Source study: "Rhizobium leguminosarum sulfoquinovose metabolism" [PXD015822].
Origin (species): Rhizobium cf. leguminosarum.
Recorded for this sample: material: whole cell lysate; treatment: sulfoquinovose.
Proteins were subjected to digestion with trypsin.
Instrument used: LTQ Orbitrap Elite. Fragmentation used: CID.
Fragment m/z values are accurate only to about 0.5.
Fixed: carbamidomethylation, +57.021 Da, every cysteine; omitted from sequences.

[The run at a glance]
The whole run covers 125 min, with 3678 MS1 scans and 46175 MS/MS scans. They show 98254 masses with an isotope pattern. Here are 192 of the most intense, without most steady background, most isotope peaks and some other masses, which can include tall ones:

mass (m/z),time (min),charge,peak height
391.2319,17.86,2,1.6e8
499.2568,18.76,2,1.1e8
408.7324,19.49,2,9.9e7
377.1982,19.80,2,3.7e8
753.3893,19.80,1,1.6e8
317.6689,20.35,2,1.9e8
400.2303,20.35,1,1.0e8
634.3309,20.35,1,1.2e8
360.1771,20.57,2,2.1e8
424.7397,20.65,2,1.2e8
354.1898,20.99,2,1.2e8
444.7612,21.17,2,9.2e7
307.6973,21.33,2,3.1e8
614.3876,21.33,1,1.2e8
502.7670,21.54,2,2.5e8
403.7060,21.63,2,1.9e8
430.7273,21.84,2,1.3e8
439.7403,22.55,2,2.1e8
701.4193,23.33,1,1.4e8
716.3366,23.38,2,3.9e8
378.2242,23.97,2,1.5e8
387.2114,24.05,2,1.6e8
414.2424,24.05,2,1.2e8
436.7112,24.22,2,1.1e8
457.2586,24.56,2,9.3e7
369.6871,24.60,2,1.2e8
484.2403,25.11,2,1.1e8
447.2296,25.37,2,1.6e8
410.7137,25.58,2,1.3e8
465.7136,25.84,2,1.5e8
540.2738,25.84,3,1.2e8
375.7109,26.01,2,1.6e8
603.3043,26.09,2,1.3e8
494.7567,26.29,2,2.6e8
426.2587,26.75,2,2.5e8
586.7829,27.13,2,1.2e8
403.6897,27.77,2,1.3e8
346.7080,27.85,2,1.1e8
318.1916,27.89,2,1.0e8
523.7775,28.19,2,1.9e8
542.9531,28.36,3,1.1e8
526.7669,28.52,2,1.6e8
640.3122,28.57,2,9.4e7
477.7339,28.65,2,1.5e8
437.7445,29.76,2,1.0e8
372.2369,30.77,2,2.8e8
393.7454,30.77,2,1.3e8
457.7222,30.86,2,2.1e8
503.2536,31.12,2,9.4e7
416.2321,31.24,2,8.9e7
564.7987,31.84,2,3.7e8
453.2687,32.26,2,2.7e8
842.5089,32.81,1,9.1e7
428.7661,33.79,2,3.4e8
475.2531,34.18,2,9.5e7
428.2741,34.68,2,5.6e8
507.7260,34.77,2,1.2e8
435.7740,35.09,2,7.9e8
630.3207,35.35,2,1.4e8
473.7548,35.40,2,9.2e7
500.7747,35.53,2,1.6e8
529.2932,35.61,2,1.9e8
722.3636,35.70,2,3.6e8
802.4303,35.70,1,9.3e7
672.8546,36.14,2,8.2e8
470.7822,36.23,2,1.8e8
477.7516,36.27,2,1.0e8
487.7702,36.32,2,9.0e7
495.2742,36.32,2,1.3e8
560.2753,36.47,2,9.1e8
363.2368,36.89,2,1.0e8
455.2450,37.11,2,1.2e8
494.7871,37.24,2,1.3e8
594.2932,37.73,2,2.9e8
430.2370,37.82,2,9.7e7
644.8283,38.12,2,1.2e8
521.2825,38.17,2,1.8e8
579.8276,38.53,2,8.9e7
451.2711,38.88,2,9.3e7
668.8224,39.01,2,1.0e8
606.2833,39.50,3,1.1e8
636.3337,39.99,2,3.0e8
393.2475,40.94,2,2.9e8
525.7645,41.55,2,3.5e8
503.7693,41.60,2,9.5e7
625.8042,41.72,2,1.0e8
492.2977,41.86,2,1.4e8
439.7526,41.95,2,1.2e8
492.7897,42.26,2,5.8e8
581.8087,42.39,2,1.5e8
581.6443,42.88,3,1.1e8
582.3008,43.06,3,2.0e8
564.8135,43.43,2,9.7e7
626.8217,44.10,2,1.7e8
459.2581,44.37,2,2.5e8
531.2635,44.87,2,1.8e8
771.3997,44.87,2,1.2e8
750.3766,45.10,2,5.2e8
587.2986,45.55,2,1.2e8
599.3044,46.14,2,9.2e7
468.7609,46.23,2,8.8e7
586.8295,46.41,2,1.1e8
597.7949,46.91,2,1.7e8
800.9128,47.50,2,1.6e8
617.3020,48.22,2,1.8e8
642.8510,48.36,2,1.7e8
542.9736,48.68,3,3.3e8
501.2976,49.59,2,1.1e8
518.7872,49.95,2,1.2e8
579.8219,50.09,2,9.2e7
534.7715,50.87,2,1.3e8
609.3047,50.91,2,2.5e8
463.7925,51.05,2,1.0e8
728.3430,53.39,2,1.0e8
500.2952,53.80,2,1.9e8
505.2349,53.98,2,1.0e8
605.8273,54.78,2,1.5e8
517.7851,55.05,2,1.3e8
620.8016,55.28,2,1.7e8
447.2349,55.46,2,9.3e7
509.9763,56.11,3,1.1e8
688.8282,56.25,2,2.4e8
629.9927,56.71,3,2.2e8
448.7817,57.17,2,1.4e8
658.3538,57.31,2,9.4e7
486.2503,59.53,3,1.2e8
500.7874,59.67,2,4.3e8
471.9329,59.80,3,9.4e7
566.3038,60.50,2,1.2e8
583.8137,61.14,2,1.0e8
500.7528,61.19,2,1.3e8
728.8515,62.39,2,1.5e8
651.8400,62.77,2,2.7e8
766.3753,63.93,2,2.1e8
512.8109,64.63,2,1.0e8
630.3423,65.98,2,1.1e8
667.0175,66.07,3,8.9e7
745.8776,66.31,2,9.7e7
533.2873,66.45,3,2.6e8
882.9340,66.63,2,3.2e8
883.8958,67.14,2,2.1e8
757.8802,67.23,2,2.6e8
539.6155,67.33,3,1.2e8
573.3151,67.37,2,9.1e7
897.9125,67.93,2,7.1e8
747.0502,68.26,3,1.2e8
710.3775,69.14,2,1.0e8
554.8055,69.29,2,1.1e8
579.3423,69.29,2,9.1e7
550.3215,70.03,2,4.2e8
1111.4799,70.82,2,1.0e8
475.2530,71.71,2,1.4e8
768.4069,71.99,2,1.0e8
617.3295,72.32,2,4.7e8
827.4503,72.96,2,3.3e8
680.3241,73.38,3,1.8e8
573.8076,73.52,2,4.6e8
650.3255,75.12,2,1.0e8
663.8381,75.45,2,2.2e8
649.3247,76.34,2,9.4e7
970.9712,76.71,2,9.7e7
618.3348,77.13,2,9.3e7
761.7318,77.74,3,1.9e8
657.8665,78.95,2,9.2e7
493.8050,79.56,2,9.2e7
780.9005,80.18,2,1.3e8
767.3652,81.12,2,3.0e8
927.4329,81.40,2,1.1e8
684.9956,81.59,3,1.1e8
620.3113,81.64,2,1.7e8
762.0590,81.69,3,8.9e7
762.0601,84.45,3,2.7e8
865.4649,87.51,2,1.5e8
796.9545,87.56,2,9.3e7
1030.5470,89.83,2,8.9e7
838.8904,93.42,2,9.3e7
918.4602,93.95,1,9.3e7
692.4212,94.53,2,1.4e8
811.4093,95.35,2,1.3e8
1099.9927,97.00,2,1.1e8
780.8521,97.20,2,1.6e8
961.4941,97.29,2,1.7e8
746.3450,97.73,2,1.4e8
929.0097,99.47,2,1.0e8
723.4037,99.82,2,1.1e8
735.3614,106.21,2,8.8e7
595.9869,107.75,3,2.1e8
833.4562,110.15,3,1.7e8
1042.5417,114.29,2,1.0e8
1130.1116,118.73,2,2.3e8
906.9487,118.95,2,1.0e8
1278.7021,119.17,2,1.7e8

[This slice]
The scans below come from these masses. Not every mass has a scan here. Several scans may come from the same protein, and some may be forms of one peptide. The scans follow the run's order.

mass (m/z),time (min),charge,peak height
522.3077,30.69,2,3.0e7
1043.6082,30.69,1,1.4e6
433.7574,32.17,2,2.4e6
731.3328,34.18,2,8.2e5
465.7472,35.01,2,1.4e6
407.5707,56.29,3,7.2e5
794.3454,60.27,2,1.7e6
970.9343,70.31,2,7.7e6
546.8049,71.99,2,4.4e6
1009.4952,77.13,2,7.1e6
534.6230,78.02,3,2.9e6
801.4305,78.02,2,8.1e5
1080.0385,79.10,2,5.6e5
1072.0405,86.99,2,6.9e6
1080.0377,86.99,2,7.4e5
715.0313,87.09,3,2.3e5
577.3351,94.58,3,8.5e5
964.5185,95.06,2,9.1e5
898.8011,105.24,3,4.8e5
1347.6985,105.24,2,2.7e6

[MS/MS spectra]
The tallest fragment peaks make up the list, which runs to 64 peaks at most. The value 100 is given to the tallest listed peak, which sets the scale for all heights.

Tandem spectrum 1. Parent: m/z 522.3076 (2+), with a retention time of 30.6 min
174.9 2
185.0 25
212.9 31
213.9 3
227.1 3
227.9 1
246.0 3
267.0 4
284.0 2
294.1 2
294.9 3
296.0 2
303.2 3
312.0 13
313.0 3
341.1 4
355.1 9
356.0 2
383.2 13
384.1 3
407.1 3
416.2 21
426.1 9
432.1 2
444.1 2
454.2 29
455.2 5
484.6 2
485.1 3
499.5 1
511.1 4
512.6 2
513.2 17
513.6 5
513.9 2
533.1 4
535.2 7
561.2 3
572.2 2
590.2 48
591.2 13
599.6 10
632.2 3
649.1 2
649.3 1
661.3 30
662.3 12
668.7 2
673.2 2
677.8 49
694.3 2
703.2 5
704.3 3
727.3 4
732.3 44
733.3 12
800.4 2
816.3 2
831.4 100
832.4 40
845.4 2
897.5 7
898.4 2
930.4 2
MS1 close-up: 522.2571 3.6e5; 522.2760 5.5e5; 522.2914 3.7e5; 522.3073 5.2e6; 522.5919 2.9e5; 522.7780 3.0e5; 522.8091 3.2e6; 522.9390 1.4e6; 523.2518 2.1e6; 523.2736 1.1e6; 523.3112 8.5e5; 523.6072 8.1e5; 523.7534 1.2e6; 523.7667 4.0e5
Potential peptides:
  LVVAAGTEGVK - 0.99
Ion assignments:
174.9 2 unknown
185.0 25 a2
212.9 31 b2
213.9 3 unknown
227.1 3 unknown
227.9 1 unknown
246.0 3 y2
267.0 4 y5^2
284.0 2 unknown
294.1 2 b3-H2O
294.9 3 unknown
296.0 2 unknown
303.2 3 y3
312.0 13 b3
313.0 3 unknown
341.1 4 unknown
355.1 9 a4
356.0 2 unknown
383.2 13 b4
384.1 3 b4 iso1
407.1 3 unknown
416.2 21 y9^2
426.1 9 a5
432.1 2 unknown
444.1 2 unknown
454.2 29 b5
455.2 5 b5 iso1
484.6 2 unknown
485.1 3 unknown
499.5 1 unknown
511.1 4 b6
512.6 2 unknown
513.2 17 prec-H2O^2
513.6 5 unknown
513.9 2 unknown
533.1 4 y5
535.2 7 unknown
561.2 3 unknown
572.2 2 unknown
590.2 48 y6
591.2 13 y6 iso1
599.6 10 unknown
632.2 3 unknown
649.1 2 unknown
649.3 1 unknown
661.3 30 y7
662.3 12 y7 iso1
668.7 2 unknown
673.2 2 unknown
677.8 49 unknown
694.3 2 unknown
703.2 5 unknown
704.3 3 unknown
727.3 4 unknown
732.3 44 y8
733.3 12 y8 iso1
800.4 2 unknown
816.3 2 unknown
831.4 100 y9
832.4 40 y9 iso1
845.4 2 unknown
897.5 7 b10
898.4 2 b10 iso1
930.4 2 y10

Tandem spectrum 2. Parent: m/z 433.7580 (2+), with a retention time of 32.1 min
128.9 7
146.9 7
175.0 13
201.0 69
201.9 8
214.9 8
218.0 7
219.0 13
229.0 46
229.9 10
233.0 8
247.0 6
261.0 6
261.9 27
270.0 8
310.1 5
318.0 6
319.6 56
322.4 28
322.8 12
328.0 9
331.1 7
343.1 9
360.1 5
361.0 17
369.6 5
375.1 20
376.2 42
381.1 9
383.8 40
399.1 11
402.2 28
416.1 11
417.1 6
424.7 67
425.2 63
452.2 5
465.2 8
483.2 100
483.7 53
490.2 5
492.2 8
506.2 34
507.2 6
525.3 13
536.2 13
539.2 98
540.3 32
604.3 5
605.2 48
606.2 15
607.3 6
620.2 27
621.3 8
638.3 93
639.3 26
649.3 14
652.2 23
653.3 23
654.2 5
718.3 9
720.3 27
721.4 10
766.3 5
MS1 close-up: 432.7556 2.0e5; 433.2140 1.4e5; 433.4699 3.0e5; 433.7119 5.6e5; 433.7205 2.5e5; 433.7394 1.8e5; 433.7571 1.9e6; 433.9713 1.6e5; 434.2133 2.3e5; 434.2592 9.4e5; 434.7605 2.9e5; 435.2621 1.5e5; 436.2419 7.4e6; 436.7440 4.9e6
Potential peptides:
  DLVHAIAK - 0.90
  DLVHALAK - 0.10
Leucine and isoleucine cannot be told apart here.
Ion assignments, taking the likeliest candidate:
128.9 7 unknown
146.9 7 y1
175.0 13 unknown
201.0 69 a2
201.9 8 unknown
214.9 8 unknown
218.0 7 y2
219.0 13 unknown
229.0 46 b2
229.9 10 unknown
233.0 8 unknown
247.0 6 unknown
261.0 6 unknown
261.9 27 unknown
270.0 8 y5^2
310.1 5 b3-H2O
318.0 6 unknown
319.6 56 y6^2
322.4 28 unknown
322.8 12 unknown
328.0 9 b3
331.1 7 y3
343.1 9 unknown
360.1 5 unknown
361.0 17 unknown
369.6 5 unknown
375.1 20 unknown
376.2 42 y7^2
381.1 9 unknown
383.8 40 unknown
399.1 11 unknown
402.2 28 y4
416.1 11 unknown
417.1 6 unknown
424.7 67 prec-H2O^2
425.2 63 unknown
452.2 5 unknown
465.2 8 b4
483.2 100 unknown
483.7 53 unknown
490.2 5 unknown
492.2 8 unknown
506.2 34 unknown
507.2 6 unknown
525.3 13 unknown
536.2 13 b5
539.2 98 y5
540.3 32 y5 iso1
604.3 5 unknown
605.2 48 unknown
606.2 15 unknown
607.3 6 unknown
620.2 27 unknown
621.3 8 unknown
638.3 93 y6
639.3 26 y6 iso1
649.3 14 b6
652.2 23 unknown
653.3 23 unknown
654.2 5 unknown
718.3 9 unknown
720.3 27 b7
721.4 10 b7 iso1
766.3 5 unknown

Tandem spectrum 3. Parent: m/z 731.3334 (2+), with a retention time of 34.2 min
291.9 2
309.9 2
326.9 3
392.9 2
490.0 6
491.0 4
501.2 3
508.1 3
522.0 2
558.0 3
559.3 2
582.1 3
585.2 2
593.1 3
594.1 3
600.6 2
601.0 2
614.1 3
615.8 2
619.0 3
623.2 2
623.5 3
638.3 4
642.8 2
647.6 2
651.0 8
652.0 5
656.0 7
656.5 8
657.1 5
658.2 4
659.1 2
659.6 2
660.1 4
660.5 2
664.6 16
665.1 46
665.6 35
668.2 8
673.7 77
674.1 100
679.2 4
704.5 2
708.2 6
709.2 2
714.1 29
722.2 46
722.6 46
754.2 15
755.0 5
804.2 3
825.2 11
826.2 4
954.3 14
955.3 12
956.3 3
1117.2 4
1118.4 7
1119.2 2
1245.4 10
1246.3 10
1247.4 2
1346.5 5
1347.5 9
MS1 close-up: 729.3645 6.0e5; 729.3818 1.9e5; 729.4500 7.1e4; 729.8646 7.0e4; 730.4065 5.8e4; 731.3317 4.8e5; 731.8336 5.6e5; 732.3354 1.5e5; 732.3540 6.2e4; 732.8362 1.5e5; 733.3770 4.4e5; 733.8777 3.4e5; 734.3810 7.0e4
Potential peptides:
  RDDNGPVAEYQTP - 0.99
Ion assignments:
291.9 2 unknown
309.9 2 unknown
326.9 3 unknown
392.9 2 unknown
490.0 6 y4-H2O
491.0 4 unknown
501.2 3 b4
508.1 3 y4
522.0 2 unknown
558.0 3 b5
559.3 2 unknown
582.1 3 unknown
585.2 2 unknown
593.1 3 unknown
594.1 3 unknown
600.6 2 unknown
601.0 2 unknown
614.1 3 unknown
615.8 2 unknown
619.0 3 y5-H2O
623.2 2 unknown
623.5 3 unknown
638.3 4 b6-NH3
642.8 2 unknown
647.6 2 unknown
651.0 8 unknown
652.0 5 unknown
656.0 7 unknown
656.5 8 unknown
657.1 5 unknown
658.2 4 unknown
659.1 2 unknown
659.6 2 unknown
660.1 4 unknown
660.5 2 unknown
664.6 16 unknown
665.1 46 unknown
665.6 35 unknown
668.2 8 unknown
673.7 77 unknown
674.1 100 b12^2
679.2 4 unknown
704.5 2 unknown
708.2 6 y6
709.2 2 y6 iso1
714.1 29 unknown
722.2 46 prec-H2O^2
722.6 46 unknown
754.2 15 b7
755.0 5 b7 iso1
804.2 3 unknown
825.2 11 b8
826.2 4 b8 iso1
954.3 14 b9
955.3 12 unknown
956.3 3 unknown
1117.2 4 b10
1118.4 7 unknown
1119.2 2 unknown
1245.4 10 b11
1246.3 10 b11 iso1
1247.4 2 unknown
1346.5 5 b12
1347.5 9 unknown

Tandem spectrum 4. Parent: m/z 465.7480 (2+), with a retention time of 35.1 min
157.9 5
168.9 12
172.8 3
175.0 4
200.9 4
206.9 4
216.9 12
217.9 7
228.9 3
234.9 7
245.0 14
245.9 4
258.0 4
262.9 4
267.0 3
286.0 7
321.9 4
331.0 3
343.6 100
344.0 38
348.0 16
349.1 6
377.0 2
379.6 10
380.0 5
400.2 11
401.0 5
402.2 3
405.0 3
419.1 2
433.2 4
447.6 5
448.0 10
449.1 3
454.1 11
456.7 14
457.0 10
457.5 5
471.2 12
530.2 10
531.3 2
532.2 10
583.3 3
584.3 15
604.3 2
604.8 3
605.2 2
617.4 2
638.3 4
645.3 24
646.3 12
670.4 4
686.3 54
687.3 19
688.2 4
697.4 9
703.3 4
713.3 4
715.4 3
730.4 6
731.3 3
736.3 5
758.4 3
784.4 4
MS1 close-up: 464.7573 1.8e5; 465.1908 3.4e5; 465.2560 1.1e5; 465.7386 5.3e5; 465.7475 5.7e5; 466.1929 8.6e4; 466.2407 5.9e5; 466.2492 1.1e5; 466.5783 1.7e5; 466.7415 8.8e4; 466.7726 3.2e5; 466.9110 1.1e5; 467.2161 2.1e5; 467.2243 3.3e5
Potential peptides:
  DGLDQALAK - 0.95
Ion assignments:
157.9 5 unknown
168.9 12 unknown
172.8 3 b2
175.0 4 unknown
200.9 4 unknown
206.9 4 unknown
216.9 12 unknown
217.9 7 unknown
228.9 3 unknown
234.9 7 unknown
245.0 14 unknown
245.9 4 unknown
258.0 4 a3
262.9 4 unknown
267.0 3 unknown
286.0 7 b3
321.9 4 unknown
331.0 3 y3
343.6 100 unknown
344.0 38 unknown
348.0 16 unknown
349.1 6 unknown
377.0 2 unknown
379.6 10 y7^2
380.0 5 unknown
400.2 11 unknown
401.0 5 unknown
402.2 3 unknown
405.0 3 unknown
419.1 2 unknown
433.2 4 unknown
447.6 5 unknown
448.0 10 unknown
449.1 3 unknown
454.1 11 unknown
456.7 14 prec-H2O^2
457.0 10 unknown
457.5 5 unknown
471.2 12 unknown
530.2 10 y5
531.3 2 y5 iso1
532.2 10 unknown
583.3 3 unknown
584.3 15 unknown
604.3 2 unknown
604.8 3 unknown
605.2 2 unknown
617.4 2 unknown
638.3 4 unknown
645.3 24 y6
646.3 12 y6 iso1
670.4 4 unknown
686.3 54 unknown
687.3 19 unknown
688.2 4 unknown
697.4 9 unknown
703.3 4 unknown
713.3 4 b7
715.4 3 unknown
730.4 6 unknown
731.3 3 unknown
736.3 5 unknown
758.4 3 y7
784.4 4 b8

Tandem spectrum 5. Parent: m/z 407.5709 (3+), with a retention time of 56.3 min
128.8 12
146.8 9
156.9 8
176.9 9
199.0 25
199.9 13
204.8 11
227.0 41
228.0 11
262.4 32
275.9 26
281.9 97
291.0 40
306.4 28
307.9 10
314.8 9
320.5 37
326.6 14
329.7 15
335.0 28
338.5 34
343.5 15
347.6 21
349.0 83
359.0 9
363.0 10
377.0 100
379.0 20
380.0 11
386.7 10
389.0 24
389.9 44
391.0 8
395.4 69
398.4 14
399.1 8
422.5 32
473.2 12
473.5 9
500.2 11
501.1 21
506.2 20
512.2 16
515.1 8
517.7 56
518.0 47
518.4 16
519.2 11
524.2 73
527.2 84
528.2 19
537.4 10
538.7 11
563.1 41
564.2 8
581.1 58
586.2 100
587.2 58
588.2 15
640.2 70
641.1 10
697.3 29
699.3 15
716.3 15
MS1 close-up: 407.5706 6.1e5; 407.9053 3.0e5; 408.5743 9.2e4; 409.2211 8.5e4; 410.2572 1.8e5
Potential peptides:
  KLGIDLGFTTR - 0.50
  KLGIDIGFTTR - 0.50
Leucine and isoleucine cannot be told apart here.
Ion assignments, taking the likeliest candidate:
128.8 12 unknown
146.8 9 unknown
156.9 8 unknown
176.9 9 unknown
199.0 25 unknown
199.9 13 unknown
204.8 11 unknown
227.0 41 unknown
228.0 11 unknown
262.4 32 unknown
275.9 26 y2
281.9 97 unknown
291.0 40 y5^2
306.4 28 unknown
307.9 10 unknown
314.8 9 unknown
320.5 37 b6^2
326.6 14 unknown
329.7 15 unknown
335.0 28 unknown
338.5 34 unknown
343.5 15 unknown
347.6 21 y6^2
349.0 83 b7^2
359.0 9 y3-H2O
363.0 10 unknown
377.0 100 y3
379.0 20 unknown
380.0 11 unknown
386.7 10 unknown
389.0 24 unknown
389.9 44 unknown
391.0 8 unknown
395.4 69 unknown
398.4 14 unknown
399.1 8 unknown
422.5 32 b8^2
473.2 12 b9^2
473.5 9 unknown
500.2 11 unknown
501.1 21 unknown
506.2 20 y4-H2O
512.2 16 unknown
515.1 8 unknown
517.7 56 unknown
518.0 47 unknown
518.4 16 unknown
519.2 11 unknown
524.2 73 y4
527.2 84 b5
528.2 19 b5 iso1
537.4 10 unknown
538.7 11 unknown
563.1 41 unknown
564.2 8 unknown
581.1 58 y5
586.2 100 unknown
587.2 58 unknown
588.2 15 unknown
640.2 70 b6
641.1 10 b6 iso1
697.3 29 b7
699.3 15 unknown
716.3 15 unknown

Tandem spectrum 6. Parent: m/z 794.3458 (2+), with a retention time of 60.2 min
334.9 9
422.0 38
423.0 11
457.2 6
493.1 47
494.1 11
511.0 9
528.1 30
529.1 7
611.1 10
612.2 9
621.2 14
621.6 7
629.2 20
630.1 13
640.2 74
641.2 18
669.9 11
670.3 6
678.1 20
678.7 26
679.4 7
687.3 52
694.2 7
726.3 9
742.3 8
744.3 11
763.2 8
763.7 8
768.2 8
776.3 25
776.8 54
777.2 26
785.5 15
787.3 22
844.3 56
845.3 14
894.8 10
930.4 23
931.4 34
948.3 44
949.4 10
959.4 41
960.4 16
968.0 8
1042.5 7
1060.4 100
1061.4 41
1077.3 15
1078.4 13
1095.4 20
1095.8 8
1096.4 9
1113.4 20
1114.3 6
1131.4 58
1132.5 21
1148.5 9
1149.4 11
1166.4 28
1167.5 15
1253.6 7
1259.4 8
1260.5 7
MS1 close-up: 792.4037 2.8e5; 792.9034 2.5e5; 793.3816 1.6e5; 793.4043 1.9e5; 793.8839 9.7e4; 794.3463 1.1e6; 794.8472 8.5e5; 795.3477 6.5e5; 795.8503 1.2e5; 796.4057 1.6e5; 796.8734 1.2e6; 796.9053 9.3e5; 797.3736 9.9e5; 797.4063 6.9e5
Potential peptides:
  DVNQATDGFFASCR - 0.99
Ion assignments:
334.9 9 unknown
422.0 38 y3
423.0 11 y3 iso1
457.2 6 b4
493.1 47 y4
494.1 11 y4 iso1
511.0 9 b5-NH3
528.1 30 b5
529.1 7 b5 iso1
611.1 10 b6-H2O
612.2 9 unknown
621.2 14 unknown
621.6 7 unknown
629.2 20 b6
630.1 13 unknown
640.2 74 y5
641.2 18 y5 iso1
669.9 11 unknown
670.3 6 unknown
678.1 20 unknown
678.7 26 unknown
679.4 7 unknown
687.3 52 y12^2
694.2 7 unknown
726.3 9 b7-H2O
742.3 8 unknown
744.3 11 b7
763.2 8 unknown
763.7 8 unknown
768.2 8 unknown
776.3 25 unknown
776.8 54 unknown
777.2 26 unknown
785.5 15 prec-H2O^2
787.3 22 y6
844.3 56 y7
845.3 14 y7 iso1
894.8 10 unknown
930.4 23 b9-H2O
931.4 34 unknown
948.3 44 b9
949.4 10 b9 iso1
959.4 41 y8
960.4 16 y8 iso1
968.0 8 unknown
1042.5 7 y9-H2O
1060.4 100 y9
1061.4 41 y9 iso1
1077.3 15 b10-H2O
1078.4 13 unknown
1095.4 20 b10
1095.8 8 unknown
1096.4 9 unknown
1113.4 20 y10-H2O
1114.3 6 unknown
1131.4 58 y10
1132.5 21 y10 iso1
1148.5 9 b11-H2O
1149.4 11 b11-NH3
1166.4 28 b11
1167.5 15 b11 iso1
1253.6 7 b12
1259.4 8 y11
1260.5 7 y11 iso1

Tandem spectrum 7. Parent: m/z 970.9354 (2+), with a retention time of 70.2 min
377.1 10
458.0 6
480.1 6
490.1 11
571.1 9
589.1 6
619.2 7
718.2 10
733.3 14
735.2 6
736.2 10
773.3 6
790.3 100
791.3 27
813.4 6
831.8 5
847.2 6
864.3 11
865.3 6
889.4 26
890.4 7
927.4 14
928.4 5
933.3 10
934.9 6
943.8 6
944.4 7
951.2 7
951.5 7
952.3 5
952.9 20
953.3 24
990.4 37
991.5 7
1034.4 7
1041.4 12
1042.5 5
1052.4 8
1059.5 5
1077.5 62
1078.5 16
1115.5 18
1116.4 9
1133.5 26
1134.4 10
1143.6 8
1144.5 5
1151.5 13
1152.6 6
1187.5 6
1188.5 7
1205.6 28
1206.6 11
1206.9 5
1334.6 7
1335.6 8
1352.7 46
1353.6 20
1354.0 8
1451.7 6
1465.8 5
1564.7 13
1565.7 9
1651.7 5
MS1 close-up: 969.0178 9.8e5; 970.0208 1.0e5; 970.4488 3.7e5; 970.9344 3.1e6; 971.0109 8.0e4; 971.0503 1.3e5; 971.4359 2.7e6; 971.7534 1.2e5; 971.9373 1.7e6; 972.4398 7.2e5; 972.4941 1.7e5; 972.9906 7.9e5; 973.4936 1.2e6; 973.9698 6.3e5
Potential peptides:
  EADCIFQSTVGNELSDR - 0.99
Ion assignments:
377.1 10 y3
458.0 6 b4-H2O
480.1 6 unknown
490.1 11 y4
571.1 9 b5-H2O
589.1 6 b5
619.2 7 y5
718.2 10 b6-H2O
733.3 14 y6
735.2 6 unknown
736.2 10 b6
773.3 6 y7-NH3
790.3 100 y7
791.3 27 y7 iso1
813.4 6 y14^2
831.8 5 unknown
847.2 6 b7-NH3
864.3 11 b7
865.3 6 b7 iso1
889.4 26 y8
890.4 7 y8 iso1
927.4 14 unknown
928.4 5 unknown
933.3 10 b8-H2O
934.9 6 unknown
943.8 6 unknown
944.4 7 unknown
951.2 7 b8
951.5 7 unknown
952.3 5 unknown
952.9 20 unknown
953.3 24 unknown
990.4 37 y9
991.5 7 y9 iso1
1034.4 7 b9-H2O
1041.4 12 unknown
1042.5 5 unknown
1052.4 8 b9
1059.5 5 y10-H2O
1077.5 62 y10
1078.5 16 y10 iso1
1115.5 18 unknown
1116.4 9 unknown
1133.5 26 b10-H2O
1134.4 10 unknown
1143.6 8 unknown
1144.5 5 unknown
1151.5 13 b10
1152.6 6 b10 iso1
1187.5 6 y11-H2O
1188.5 7 y11-NH3
1205.6 28 y11
1206.6 11 y11 iso1
1206.9 5 unknown
1334.6 7 y12-H2O
1335.6 8 y12-NH3
1352.7 46 y12
1353.6 20 y12 iso1
1354.0 8 unknown
1451.7 6 b13
1465.8 5 y13
1564.7 13 b14
1565.7 9 b14 iso1
1651.7 5 b15

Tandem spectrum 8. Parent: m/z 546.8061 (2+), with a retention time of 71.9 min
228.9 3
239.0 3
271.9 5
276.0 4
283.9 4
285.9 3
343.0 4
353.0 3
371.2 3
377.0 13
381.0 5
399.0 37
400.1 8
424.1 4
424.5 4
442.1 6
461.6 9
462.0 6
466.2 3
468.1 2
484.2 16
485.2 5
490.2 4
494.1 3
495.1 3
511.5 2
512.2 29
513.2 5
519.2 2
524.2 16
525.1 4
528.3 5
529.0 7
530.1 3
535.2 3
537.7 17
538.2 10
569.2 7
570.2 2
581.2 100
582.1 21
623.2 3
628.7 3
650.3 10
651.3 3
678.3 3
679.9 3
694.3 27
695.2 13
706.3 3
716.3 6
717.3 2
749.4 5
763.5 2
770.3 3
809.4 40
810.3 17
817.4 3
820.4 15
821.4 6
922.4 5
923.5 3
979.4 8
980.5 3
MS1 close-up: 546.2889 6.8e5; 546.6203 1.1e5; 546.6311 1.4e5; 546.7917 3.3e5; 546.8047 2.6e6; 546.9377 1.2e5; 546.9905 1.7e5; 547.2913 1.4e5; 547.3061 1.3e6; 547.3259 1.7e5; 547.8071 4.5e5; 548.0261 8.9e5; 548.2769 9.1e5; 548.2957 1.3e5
Potential peptides:
  LGIDLGFTTR - 0.50
  LGIDIGFTTR - 0.50
Leucine and isoleucine cannot be told apart here.
Ion assignments, taking the likeliest candidate:
228.9 3 unknown
239.0 3 unknown
271.9 5 unknown
276.0 4 y2
283.9 4 unknown
285.9 3 unknown
343.0 4 unknown
353.0 3 unknown
371.2 3 a4
377.0 13 y3
381.0 5 b4-H2O
399.0 37 b4
400.1 8 b4 iso1
424.1 4 unknown
424.5 4 unknown
442.1 6 unknown
461.6 9 y8^2
462.0 6 unknown
466.2 3 unknown
468.1 2 unknown
484.2 16 a5
485.2 5 unknown
490.2 4 unknown
494.1 3 b5-H2O
495.1 3 unknown
511.5 2 unknown
512.2 29 b5
513.2 5 b5 iso1
519.2 2 unknown
524.2 16 y4
525.1 4 y4 iso1
528.3 5 unknown
529.0 7 unknown
530.1 3 unknown
535.2 3 unknown
537.7 17 prec-H2O^2
538.2 10 unknown
569.2 7 b6
570.2 2 b6 iso1
581.2 100 y5
582.1 21 y5 iso1
623.2 3 unknown
628.7 3 unknown
650.3 10 unknown
651.3 3 unknown
678.3 3 unknown
679.9 3 unknown
694.3 27 y6
695.2 13 y6 iso1
706.3 3 unknown
716.3 6 b7
717.3 2 b7 iso1
749.4 5 unknown
763.5 2 unknown
770.3 3 unknown
809.4 40 y7
810.3 17 y7 iso1
817.4 3 b8
820.4 15 unknown
821.4 6 unknown
922.4 5 y8
923.5 3 y8 iso1
979.4 8 y9
980.5 3 y9 iso1

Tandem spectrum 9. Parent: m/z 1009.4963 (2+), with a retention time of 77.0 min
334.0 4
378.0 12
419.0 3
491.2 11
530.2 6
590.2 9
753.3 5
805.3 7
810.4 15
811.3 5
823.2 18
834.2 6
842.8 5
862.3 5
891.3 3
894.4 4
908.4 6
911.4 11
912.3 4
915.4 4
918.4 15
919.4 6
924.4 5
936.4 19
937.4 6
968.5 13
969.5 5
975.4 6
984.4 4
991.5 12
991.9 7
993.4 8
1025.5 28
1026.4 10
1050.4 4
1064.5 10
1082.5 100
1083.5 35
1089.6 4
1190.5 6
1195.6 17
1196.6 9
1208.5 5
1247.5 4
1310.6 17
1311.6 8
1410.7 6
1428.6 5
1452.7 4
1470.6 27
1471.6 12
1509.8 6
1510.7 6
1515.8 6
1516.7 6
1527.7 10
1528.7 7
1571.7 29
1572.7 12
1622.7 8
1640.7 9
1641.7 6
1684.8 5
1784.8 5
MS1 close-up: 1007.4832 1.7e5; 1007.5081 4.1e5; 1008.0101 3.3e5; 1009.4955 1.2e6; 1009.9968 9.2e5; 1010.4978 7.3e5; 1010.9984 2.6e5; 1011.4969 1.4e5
Potential peptides:
  IGYLTCDIGGGTGYVLGSSK - 0.99
Ion assignments:
334.0 4 b3
378.0 12 y4
419.0 3 unknown
491.2 11 y5
530.2 6 b5-H2O
590.2 9 y6
753.3 5 y7
805.3 7 b7-H2O
810.4 15 y8
811.3 5 y8 iso1
823.2 18 b7
834.2 6 unknown
842.8 5 y17^2
862.3 5 unknown
891.3 3 unknown
894.4 4 y9-NH3
908.4 6 a8
911.4 11 y9
912.3 4 y9 iso1
915.4 4 y18-H2O^2
918.4 15 b8-H2O
919.4 6 unknown
924.4 5 y18^2
936.4 19 b8
937.4 6 b8 iso1
968.5 13 y10
969.5 5 y10 iso1
975.4 6 b9-H2O
984.4 4 unknown
991.5 12 unknown
991.9 7 unknown
993.4 8 b9
1025.5 28 y11
1026.4 10 y11 iso1
1050.4 4 b10
1064.5 10 y12-H2O
1082.5 100 y12
1083.5 35 y12 iso1
1089.6 4 b11-H2O
1190.5 6 b12-H2O
1195.6 17 y13
1196.6 9 y13 iso1
1208.5 5 b12
1247.5 4 b13-H2O
1310.6 17 y14
1311.6 8 y14 iso1
1410.7 6 b14-H2O
1428.6 5 b14
1452.7 4 y15-H2O
1470.6 27 y15
1471.6 12 y15 iso1
1509.8 6 b15-H2O
1510.7 6 unknown
1515.8 6 unknown
1516.7 6 unknown
1527.7 10 b15
1528.7 7 b15 iso1
1571.7 29 y16
1572.7 12 y16 iso1
1622.7 8 b16-H2O
1640.7 9 b16
1641.7 6 b16 iso1
1684.8 5 y17
1784.8 5 b18

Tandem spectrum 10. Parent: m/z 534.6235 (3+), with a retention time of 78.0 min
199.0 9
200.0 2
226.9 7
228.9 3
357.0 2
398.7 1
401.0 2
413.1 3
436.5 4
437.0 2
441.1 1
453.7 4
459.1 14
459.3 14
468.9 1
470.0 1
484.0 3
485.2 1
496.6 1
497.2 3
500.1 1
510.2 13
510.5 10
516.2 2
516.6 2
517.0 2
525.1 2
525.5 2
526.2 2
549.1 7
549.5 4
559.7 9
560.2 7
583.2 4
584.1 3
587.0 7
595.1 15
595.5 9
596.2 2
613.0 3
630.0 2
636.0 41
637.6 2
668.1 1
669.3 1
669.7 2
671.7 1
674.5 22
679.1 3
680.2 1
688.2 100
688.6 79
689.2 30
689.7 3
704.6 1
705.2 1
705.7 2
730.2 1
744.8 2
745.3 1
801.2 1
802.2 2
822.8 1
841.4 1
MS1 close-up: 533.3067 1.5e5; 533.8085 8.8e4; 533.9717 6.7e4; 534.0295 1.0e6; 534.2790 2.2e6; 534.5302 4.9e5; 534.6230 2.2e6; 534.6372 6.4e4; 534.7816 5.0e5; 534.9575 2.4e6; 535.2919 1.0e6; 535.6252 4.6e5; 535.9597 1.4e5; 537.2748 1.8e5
Potential peptides:
  LIWAVFAPTAGYHR - 0.99
Ion assignments:
199.0 9 a2
200.0 2 unknown
226.9 7 unknown
228.9 3 unknown
357.0 2 unknown
398.7 1 unknown
401.0 2 unknown
413.1 3 b3
436.5 4 unknown
437.0 2 unknown
441.1 1 unknown
453.7 4 unknown
459.1 14 unknown
459.3 14 y12^3
468.9 1 unknown
470.0 1 unknown
484.0 3 unknown
485.2 1 unknown
496.6 1 unknown
497.2 3 y13^3
500.1 1 unknown
510.2 13 y9^2
510.5 10 unknown
516.2 2 unknown
516.6 2 unknown
517.0 2 unknown
525.1 2 unknown
525.5 2 unknown
526.2 2 unknown
549.1 7 unknown
549.5 4 unknown
559.7 9 y10^2
560.2 7 unknown
583.2 4 b5
584.1 3 unknown
587.0 7 unknown
595.1 15 y11^2
595.5 9 unknown
596.2 2 unknown
613.0 3 unknown
630.0 2 unknown
636.0 41 unknown
637.6 2 unknown
668.1 1 unknown
669.3 1 unknown
669.7 2 unknown
671.7 1 unknown
674.5 22 unknown
679.1 3 unknown
680.2 1 unknown
688.2 100 y12^2
688.6 79 unknown
689.2 30 unknown
689.7 3 unknown
704.6 1 unknown
705.2 1 unknown
705.7 2 unknown
730.2 1 unknown
744.8 2 unknown
745.3 1 unknown
801.2 1 unknown
802.2 2 unknown
822.8 1 unknown
841.4 1 unknown

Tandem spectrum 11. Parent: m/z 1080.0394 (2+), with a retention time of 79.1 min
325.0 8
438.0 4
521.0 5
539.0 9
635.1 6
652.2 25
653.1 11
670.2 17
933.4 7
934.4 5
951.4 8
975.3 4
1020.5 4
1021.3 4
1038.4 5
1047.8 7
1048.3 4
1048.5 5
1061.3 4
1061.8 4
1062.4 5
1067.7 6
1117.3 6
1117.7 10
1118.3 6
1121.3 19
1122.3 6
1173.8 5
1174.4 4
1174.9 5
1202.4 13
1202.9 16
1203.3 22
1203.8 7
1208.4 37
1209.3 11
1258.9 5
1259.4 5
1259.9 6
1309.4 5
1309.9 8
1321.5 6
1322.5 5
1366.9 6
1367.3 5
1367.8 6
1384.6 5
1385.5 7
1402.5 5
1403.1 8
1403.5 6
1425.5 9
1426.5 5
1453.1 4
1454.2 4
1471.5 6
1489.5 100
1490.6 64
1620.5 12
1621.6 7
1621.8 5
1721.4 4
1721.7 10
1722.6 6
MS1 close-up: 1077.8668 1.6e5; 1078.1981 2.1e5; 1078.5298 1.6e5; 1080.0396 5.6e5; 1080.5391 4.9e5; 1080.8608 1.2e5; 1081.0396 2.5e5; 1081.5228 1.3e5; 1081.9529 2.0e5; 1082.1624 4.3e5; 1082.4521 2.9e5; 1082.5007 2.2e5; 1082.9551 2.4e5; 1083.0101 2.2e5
Potential peptides:
  PINITMPALSPTM(+15.99)EEGNLSK - 0.90
Ion assignments:
325.0 8 b3
438.0 4 b4
521.0 5 b5-H2O
539.0 9 b5
635.1 6 unknown
652.2 25 b6-H2O
653.1 11 unknown
670.2 17 b6
933.4 7 b9-H2O
934.4 5 unknown
951.4 8 b9
975.3 4 unknown
1020.5 4 b10-H2O
1021.3 4 unknown
1038.4 5 b10
1047.8 7 unknown
1048.3 4 unknown
1048.5 5 unknown
1061.3 4 unknown
1061.8 4 unknown
1062.4 5 unknown
1067.7 6 unknown
1117.3 6 unknown
1117.7 10 unknown
1118.3 6 b11-NH3
1121.3 19 y10
1122.3 6 y10 iso1
1173.8 5 unknown
1174.4 4 unknown
1174.9 5 unknown
1202.4 13 unknown
1202.9 16 unknown
1203.3 22 unknown
1203.8 7 unknown
1208.4 37 y11
1209.3 11 y11 iso1
1258.9 5 unknown
1259.4 5 unknown
1259.9 6 unknown
1309.4 5 unknown
1309.9 8 unknown
1321.5 6 y12
1322.5 5 y12 iso1
1366.9 6 unknown
1367.3 5 unknown
1367.8 6 unknown
1384.6 5 unknown
1385.5 7 unknown
1402.5 5 unknown
1403.1 8 unknown
1403.5 6 unknown
1425.5 9 unknown
1426.5 5 unknown
1453.1 4 unknown
1454.2 4 unknown
1471.5 6 y14-H2O
1489.5 100 y14
1490.6 64 y14 iso1
1620.5 12 y15
1621.6 7 y15 iso1
1621.8 5 unknown
1721.4 4 unknown
1721.7 10 y16
1722.6 6 y16 iso1

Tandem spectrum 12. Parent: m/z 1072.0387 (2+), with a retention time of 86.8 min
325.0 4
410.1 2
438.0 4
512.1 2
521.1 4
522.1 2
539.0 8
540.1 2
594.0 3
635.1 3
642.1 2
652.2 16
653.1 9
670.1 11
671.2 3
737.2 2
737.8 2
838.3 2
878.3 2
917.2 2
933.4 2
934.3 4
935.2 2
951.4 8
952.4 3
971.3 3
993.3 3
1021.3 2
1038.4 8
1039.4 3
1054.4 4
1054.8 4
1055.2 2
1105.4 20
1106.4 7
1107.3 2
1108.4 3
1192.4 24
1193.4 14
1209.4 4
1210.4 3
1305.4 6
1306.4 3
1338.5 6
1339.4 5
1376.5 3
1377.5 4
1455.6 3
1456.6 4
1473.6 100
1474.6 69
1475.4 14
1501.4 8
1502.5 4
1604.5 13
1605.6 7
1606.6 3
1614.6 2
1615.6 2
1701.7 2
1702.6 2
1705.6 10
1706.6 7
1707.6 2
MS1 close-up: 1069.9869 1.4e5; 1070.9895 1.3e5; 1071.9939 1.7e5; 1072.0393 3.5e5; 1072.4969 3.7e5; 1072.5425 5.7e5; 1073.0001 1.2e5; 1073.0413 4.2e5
Against scan 11, the neutral mass is about 16.00 Da lighter. Shared peaks include scan 11's b3, b4, b5, b6, b9 and b10. Shifted by that mass: that scan's y10 to 1105.4, y11 to 1192.4, y12 to 1305.4, y14 to 1473.6, y15 to 1604.5.
Potential peptides:
  PINITMPALSPTMEEGNLSK - 0.90
Ion assignments:
325.0 4 b3
410.1 2 a4
438.0 4 b4
512.1 2 unknown
521.1 4 b5-H2O
522.1 2 unknown
539.0 8 b5
540.1 2 b5 iso1
594.0 3 unknown
635.1 3 unknown
642.1 2 a6
652.2 16 b6-H2O
653.1 9 unknown
670.1 11 b6
671.2 3 b6 iso1
737.2 2 unknown
737.8 2 unknown
838.3 2 b8
878.3 2 unknown
917.2 2 unknown
933.4 2 b9-H2O
934.3 4 b9-NH3
935.2 2 b9-NH3 iso1
951.4 8 b9
952.4 3 b9 iso1
971.3 3 unknown
993.3 3 unknown
1021.3 2 unknown
1038.4 8 b10
1039.4 3 b10 iso1
1054.4 4 unknown
1054.8 4 unknown
1055.2 2 unknown
1105.4 20 y10
1106.4 7 y10 iso1
1107.3 2 unknown
1108.4 3 unknown
1192.4 24 y11
1193.4 14 y11 iso1
1209.4 4 unknown
1210.4 3 unknown
1305.4 6 y12
1306.4 3 y12 iso1
1338.5 6 unknown
1339.4 5 unknown
1376.5 3 y13
1377.5 4 unknown
1455.6 3 y14-H2O
1456.6 4 y14-NH3
1473.6 100 y14
1474.6 69 y14 iso1
1475.4 14 unknown
1501.4 8 unknown
1502.5 4 unknown
1604.5 13 y15
1605.6 7 y15 iso1
1606.6 3 unknown
1614.6 2 unknown
1615.6 2 unknown
1701.7 2 unknown
1702.6 2 unknown
1705.6 10 y16
1706.6 7 y16 iso1
1707.6 2 unknown

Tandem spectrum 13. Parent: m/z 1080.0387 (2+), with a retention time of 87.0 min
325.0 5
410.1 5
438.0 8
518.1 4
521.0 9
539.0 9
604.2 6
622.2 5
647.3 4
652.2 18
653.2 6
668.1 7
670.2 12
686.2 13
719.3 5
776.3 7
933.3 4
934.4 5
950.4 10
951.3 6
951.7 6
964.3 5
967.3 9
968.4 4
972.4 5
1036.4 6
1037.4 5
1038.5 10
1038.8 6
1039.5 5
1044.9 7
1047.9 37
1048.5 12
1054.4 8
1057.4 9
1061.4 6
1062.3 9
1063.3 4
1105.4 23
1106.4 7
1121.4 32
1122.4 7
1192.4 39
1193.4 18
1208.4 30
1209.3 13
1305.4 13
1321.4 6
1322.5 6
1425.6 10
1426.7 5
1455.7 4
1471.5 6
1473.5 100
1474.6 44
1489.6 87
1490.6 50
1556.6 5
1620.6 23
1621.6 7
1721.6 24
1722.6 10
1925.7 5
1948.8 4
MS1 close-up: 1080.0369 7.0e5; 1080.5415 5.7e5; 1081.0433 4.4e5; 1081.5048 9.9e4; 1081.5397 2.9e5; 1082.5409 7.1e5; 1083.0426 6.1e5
Same precursor as scan 11, but 8 min later. A modification may sit on another residue here, which would move the fragments between the two sites. The peaks in common include that scan's b3, b4, b5, y15 and y16.
Potential peptides:
  PINITM(+15.99)PALSPTMEEGNLSK - 0.55
  PINITMPALSPTM(+15.99)EEGNLSK - 0.40
These differ only in where the modification sits.
Ion assignments, taking the likeliest candidate:
325.0 5 b3
410.1 5 a4
438.0 8 b4
518.1 4 y5
521.0 9 b5-H2O
539.0 9 b5
604.2 6 unknown
622.2 5 unknown
647.3 4 y6
652.2 18 unknown
653.2 6 unknown
668.1 7 b6-H2O
670.2 12 unknown
686.2 13 b6
719.3 5 unknown
776.3 7 y7
933.3 4 unknown
934.4 5 unknown
950.4 10 b9-NH3
951.3 6 b9-NH3 iso1
951.7 6 unknown
964.3 5 unknown
967.3 9 b9
968.4 4 b9 iso1
972.4 5 unknown
1036.4 6 b10-H2O
1037.4 5 unknown
1038.5 10 unknown
1038.8 6 unknown
1039.5 5 unknown
1044.9 7 unknown
1047.9 37 unknown
1048.5 12 unknown
1054.4 8 b10
1057.4 9 unknown
1061.4 6 unknown
1062.3 9 unknown
1063.3 4 unknown
1105.4 23 y10
1106.4 7 y10 iso1
1121.4 32 unknown
1122.4 7 unknown
1192.4 39 y11
1193.4 18 y11 iso1
1208.4 30 unknown
1209.3 13 unknown
1305.4 13 y12
1321.4 6 unknown
1322.5 6 unknown
1425.6 10 unknown
1426.7 5 unknown
1455.7 4 unknown
1471.5 6 unknown
1473.5 100 y14
1474.6 44 y14 iso1
1489.6 87 unknown
1490.6 50 unknown
1556.6 5 unknown
1620.6 23 y15
1621.6 7 y15 iso1
1721.6 24 y16
1722.6 10 y16 iso1
1925.7 5 b18
1948.8 4 y18

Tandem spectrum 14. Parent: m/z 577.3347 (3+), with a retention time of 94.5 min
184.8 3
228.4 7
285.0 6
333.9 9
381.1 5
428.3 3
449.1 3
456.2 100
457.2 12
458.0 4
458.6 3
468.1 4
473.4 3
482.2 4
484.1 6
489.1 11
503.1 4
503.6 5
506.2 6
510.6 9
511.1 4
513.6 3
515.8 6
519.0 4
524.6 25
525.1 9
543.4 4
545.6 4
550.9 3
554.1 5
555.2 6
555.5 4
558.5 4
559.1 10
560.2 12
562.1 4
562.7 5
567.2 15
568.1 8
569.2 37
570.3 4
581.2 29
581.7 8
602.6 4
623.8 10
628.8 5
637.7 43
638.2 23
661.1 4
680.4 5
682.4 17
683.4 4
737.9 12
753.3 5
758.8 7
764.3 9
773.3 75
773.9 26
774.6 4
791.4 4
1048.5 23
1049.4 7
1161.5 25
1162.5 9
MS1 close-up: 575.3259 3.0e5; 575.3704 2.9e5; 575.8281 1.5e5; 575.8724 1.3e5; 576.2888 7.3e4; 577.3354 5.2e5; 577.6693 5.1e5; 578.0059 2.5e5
Potential peptides:
  ALADLLHQDAIIPALR - 0.99
Ion assignments:
184.8 3 unknown
228.4 7 unknown
285.0 6 unknown
333.9 9 unknown
381.1 5 unknown
428.3 3 unknown
449.1 3 unknown
456.2 100 y4
457.2 12 y4 iso1
458.0 4 unknown
458.6 3 unknown
468.1 4 unknown
473.4 3 unknown
482.2 4 unknown
484.1 6 b5
489.1 11 b9^2
503.1 4 unknown
503.6 5 unknown
506.2 6 unknown
510.6 9 unknown
511.1 4 unknown
513.6 3 unknown
515.8 6 unknown
519.0 4 unknown
524.6 25 b10^2
525.1 9 unknown
543.4 4 unknown
545.6 4 unknown
550.9 3 unknown
554.1 5 unknown
555.2 6 unknown
555.5 4 unknown
558.5 4 unknown
559.1 10 unknown
560.2 12 unknown
562.1 4 unknown
562.7 5 unknown
567.2 15 y10^2
568.1 8 unknown
569.2 37 y5
570.3 4 y5 iso1
581.2 29 b11^2
581.7 8 unknown
602.6 4 unknown
623.8 10 y11^2
628.8 5 b12-H2O^2
637.7 43 b12^2
638.2 23 unknown
661.1 4 unknown
680.4 5 y12^2
682.4 17 y6
683.4 4 y6 iso1
737.9 12 y13^2
753.3 5 unknown
758.8 7 unknown
764.3 9 y14-H2O^2
773.3 75 y14^2
773.9 26 unknown
774.6 4 unknown
791.4 4 unknown
1048.5 23 b10
1049.4 7 b10 iso1
1161.5 25 b11
1162.5 9 b11 iso1

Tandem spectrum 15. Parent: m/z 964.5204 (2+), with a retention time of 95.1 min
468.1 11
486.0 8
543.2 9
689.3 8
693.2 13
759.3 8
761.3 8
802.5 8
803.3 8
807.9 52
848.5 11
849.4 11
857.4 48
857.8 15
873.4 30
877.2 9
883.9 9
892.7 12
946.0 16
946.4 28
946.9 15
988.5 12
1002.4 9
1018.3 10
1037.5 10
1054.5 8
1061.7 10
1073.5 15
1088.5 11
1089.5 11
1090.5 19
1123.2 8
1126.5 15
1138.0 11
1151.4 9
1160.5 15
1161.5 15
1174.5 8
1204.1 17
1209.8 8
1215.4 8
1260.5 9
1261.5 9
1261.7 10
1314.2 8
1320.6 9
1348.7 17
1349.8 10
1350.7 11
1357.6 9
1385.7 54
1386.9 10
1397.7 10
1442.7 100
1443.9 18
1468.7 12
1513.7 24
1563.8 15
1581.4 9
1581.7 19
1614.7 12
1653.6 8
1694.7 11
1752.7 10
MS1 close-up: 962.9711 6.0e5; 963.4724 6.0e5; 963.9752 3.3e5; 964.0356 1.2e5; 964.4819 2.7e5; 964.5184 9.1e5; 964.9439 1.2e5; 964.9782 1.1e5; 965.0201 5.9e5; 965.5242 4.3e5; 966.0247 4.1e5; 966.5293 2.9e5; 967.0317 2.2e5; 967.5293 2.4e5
Potential peptides:
  DVVTAGPNTTVAEAAAILSK - 0.99
Ion assignments:
468.1 11 b5-H2O
486.0 8 unknown
543.2 9 b6
689.3 8 unknown
693.2 13 y14^2
759.3 8 unknown
761.3 8 unknown
802.5 8 y8
803.3 8 unknown
807.9 52 y17^2
848.5 11 unknown
849.4 11 unknown
857.4 48 y18^2
857.8 15 unknown
873.4 30 y9
877.2 9 unknown
883.9 9 unknown
892.7 12 unknown
946.0 16 unknown
946.4 28 unknown
946.9 15 unknown
988.5 12 unknown
1002.4 9 unknown
1018.3 10 unknown
1037.5 10 b11-H2O
1054.5 8 unknown
1061.7 10 unknown
1073.5 15 y11
1088.5 11 unknown
1089.5 11 unknown
1090.5 19 unknown
1123.2 8 unknown
1126.5 15 b12
1138.0 11 unknown
1151.4 9 unknown
1160.5 15 unknown
1161.5 15 unknown
1174.5 8 y12
1204.1 17 unknown
1209.8 8 unknown
1215.4 8 unknown
1260.5 9 unknown
1261.5 9 unknown
1261.7 10 unknown
1314.2 8 unknown
1320.6 9 unknown
1348.7 17 unknown
1349.8 10 unknown
1350.7 11 unknown
1357.6 9 unknown
1385.7 54 y14
1386.9 10 unknown
1397.7 10 b15
1442.7 100 y15
1443.9 18 y15 iso1
1468.7 12 b16
1513.7 24 y16
1563.8 15 b17-H2O
1581.4 9 unknown
1581.7 19 b17
1614.7 12 y17
1653.6 8 unknown
1694.7 11 unknown
1752.7 10 unknown

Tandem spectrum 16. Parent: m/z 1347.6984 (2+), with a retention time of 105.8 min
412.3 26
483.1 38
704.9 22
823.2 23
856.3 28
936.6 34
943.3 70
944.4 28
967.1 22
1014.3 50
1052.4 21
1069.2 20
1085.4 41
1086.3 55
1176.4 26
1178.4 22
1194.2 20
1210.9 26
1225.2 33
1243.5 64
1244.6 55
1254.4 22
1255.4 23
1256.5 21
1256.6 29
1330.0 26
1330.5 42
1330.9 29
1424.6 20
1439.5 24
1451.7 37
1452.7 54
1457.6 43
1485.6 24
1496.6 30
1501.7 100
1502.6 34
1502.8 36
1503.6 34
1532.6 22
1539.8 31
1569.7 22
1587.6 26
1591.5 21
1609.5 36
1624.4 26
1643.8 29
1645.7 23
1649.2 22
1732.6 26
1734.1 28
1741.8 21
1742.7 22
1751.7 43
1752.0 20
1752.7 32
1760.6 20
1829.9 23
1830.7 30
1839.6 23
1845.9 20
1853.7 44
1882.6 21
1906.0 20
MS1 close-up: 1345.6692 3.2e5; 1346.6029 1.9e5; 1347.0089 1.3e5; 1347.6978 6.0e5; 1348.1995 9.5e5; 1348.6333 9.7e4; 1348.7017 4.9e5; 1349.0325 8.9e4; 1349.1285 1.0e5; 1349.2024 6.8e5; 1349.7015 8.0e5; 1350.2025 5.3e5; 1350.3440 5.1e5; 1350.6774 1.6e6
Potential peptides:
  VNALIAVLAADGEDVSAAASSAGSAAPAPK - 0.90
Ion assignments:
412.3 26 y4
483.1 38 y5
704.9 22 unknown
823.2 23 unknown
856.3 28 y10
936.6 34 b10
943.3 70 y11
944.4 28 y11 iso1
967.1 22 unknown
1014.3 50 y12
1052.4 21 unknown
1069.2 20 unknown
1085.4 41 y13
1086.3 55 unknown
1176.4 26 unknown
1178.4 22 unknown
1194.2 20 unknown
1210.9 26 unknown
1225.2 33 unknown
1243.5 64 y15
1244.6 55 y15 iso1
1254.4 22 unknown
1255.4 23 unknown
1256.5 21 unknown
1256.6 29 unknown
1330.0 26 unknown
1330.5 42 unknown
1330.9 29 unknown
1424.6 20 unknown
1439.5 24 y17-H2O
1451.7 37 b15
1452.7 54 unknown
1457.6 43 y17
1485.6 24 unknown
1496.6 30 unknown
1501.7 100 unknown
1502.6 34 unknown
1502.8 36 unknown
1503.6 34 unknown
1532.6 22 unknown
1539.8 31 unknown
1569.7 22 unknown
1587.6 26 unknown
1591.5 21 unknown
1609.5 36 b17
1624.4 26 unknown
1643.8 29 y19
1645.7 23 unknown
1649.2 22 unknown
1732.6 26 unknown
1734.1 28 unknown
1741.8 21 unknown
1742.7 22 unknown
1751.7 43 b19
1752.0 20 unknown
1752.7 32 unknown
1760.6 20 unknown
1829.9 23 y21
1830.7 30 y21 iso1
1839.6 23 unknown
1845.9 20 unknown
1853.7 44 unknown
1882.6 21 unknown
1906.0 20 unknown

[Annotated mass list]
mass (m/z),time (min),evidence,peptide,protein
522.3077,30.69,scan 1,LVVAAGTEGVK,Acetyltransferase component of pyruvate dehydrogenase complex (A0A7Y2R3Z9)
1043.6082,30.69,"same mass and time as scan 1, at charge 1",LVVAAGTEGVK,Acetyltransferase component of pyruvate dehydrogenase complex (A0A7Y2R3Z9)
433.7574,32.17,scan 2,DLVHAIAK,CBS domain-containing protein (A0A7Y2W7Y0)
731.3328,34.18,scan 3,RDDNGPVAEYQTP,DUF2852 domain-containing protein (A0A7X0DUZ2)
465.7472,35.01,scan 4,DGLDQALAK,CBS domain-containing protein (A0A7Y2W7Y0)
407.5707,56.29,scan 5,KLGIDLGFTTR (I or L uncertain),DUF992 domain-containing protein (A0A154IJQ3)
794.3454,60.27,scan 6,DVNQATDGFFASCR,DUF2852 domain-containing protein (A0A7X0DUZ2)
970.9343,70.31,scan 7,EADCIFQSTVGNELSDR,DUF992 domain-containing protein (A0A154IJQ3)
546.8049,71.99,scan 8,LGIDLGFTTR (I or L uncertain),DUF992 domain-containing protein (A0A154IJQ3)
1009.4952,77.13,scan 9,IGYLTCDIGGGTGYVLGSSK,DUF992 domain-containing protein (A0A154IJQ3)
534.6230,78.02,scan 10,LIWAVFAPTAGYHR,DUF992 domain-containing protein (A0A154IJQ3)
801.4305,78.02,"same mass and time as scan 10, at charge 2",LIWAVFAPTAGYHR,DUF992 domain-containing protein (A0A154IJQ3)
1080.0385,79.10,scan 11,PINITMPALSPTM(+15.99)EEGNLSK,Acetyltransferase component of pyruvate dehydrogenase complex (A0A7Y2R3Z9)
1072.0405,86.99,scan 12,PINITMPALSPTMEEGNLSK,Acetyltransferase component of pyruvate dehydrogenase complex (A0A7Y2R3Z9)
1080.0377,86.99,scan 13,PINITM(+15.99)PALSPTMEEGNLSK (site uncertain),Acetyltransferase component of pyruvate dehydrogenase complex (A0A7Y2R3Z9)
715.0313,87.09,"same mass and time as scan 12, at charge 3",PINITMPALSPTMEEGNLSK,Acetyltransferase component of pyruvate dehydrogenase complex (A0A7Y2R3Z9)
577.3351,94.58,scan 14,ALADLLHQDAIIPALR,ptsN
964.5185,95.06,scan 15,DVVTAGPNTTVAEAAAILSK,CBS domain-containing protein (A0A7Y2W7Y0)
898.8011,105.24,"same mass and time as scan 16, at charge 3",VNALIAVLAADGEDVSAAASSAGSAAPAPK,Acetyltransferase component of pyruvate dehydrogenase complex (A0A7Y2R3Z9)
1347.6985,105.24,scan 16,VNALIAVLAADGEDVSAAASSAGSAAPAPK,Acetyltransferase component of pyruvate dehydrogenase complex (A0A7Y2R3Z9)

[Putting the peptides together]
- Scans 1, 11, 12, 13 and 16: 3 peptides of Acetyltransferase component of pyruvate dehydrogenase complex (HLI17_11550, A0A7Y2R3Z9, Rhizobium laguerreae). These scans cover residues 2-21 and 59-99 of its 449 residues.
- Scans 2, 4 and 15: 3 peptides of CBS domain-containing protein (HLI17_27055, A0A7Y2W7Y0, Rhizobium laguerreae). These scans cover residues 15-34, 57-64 and 68-76 of its 144 residues.
- Scans 3 and 6: 2 peptides of DUF2852 domain-containing protein (GGE66_005005, A0A7X0DUZ2, Rhizobium leguminosarum). These scans cover residues 49-62 and 132-144 of its 144 residues.
- Scans 5, 7, 8, 9 and 10: 5 peptides of DUF992 domain-containing protein (A4A59_16180, A0A154IJQ3, Rhizobium leguminosarum). These scans cover residues 43-79, 86-96 and 99-112 of its 173 residues.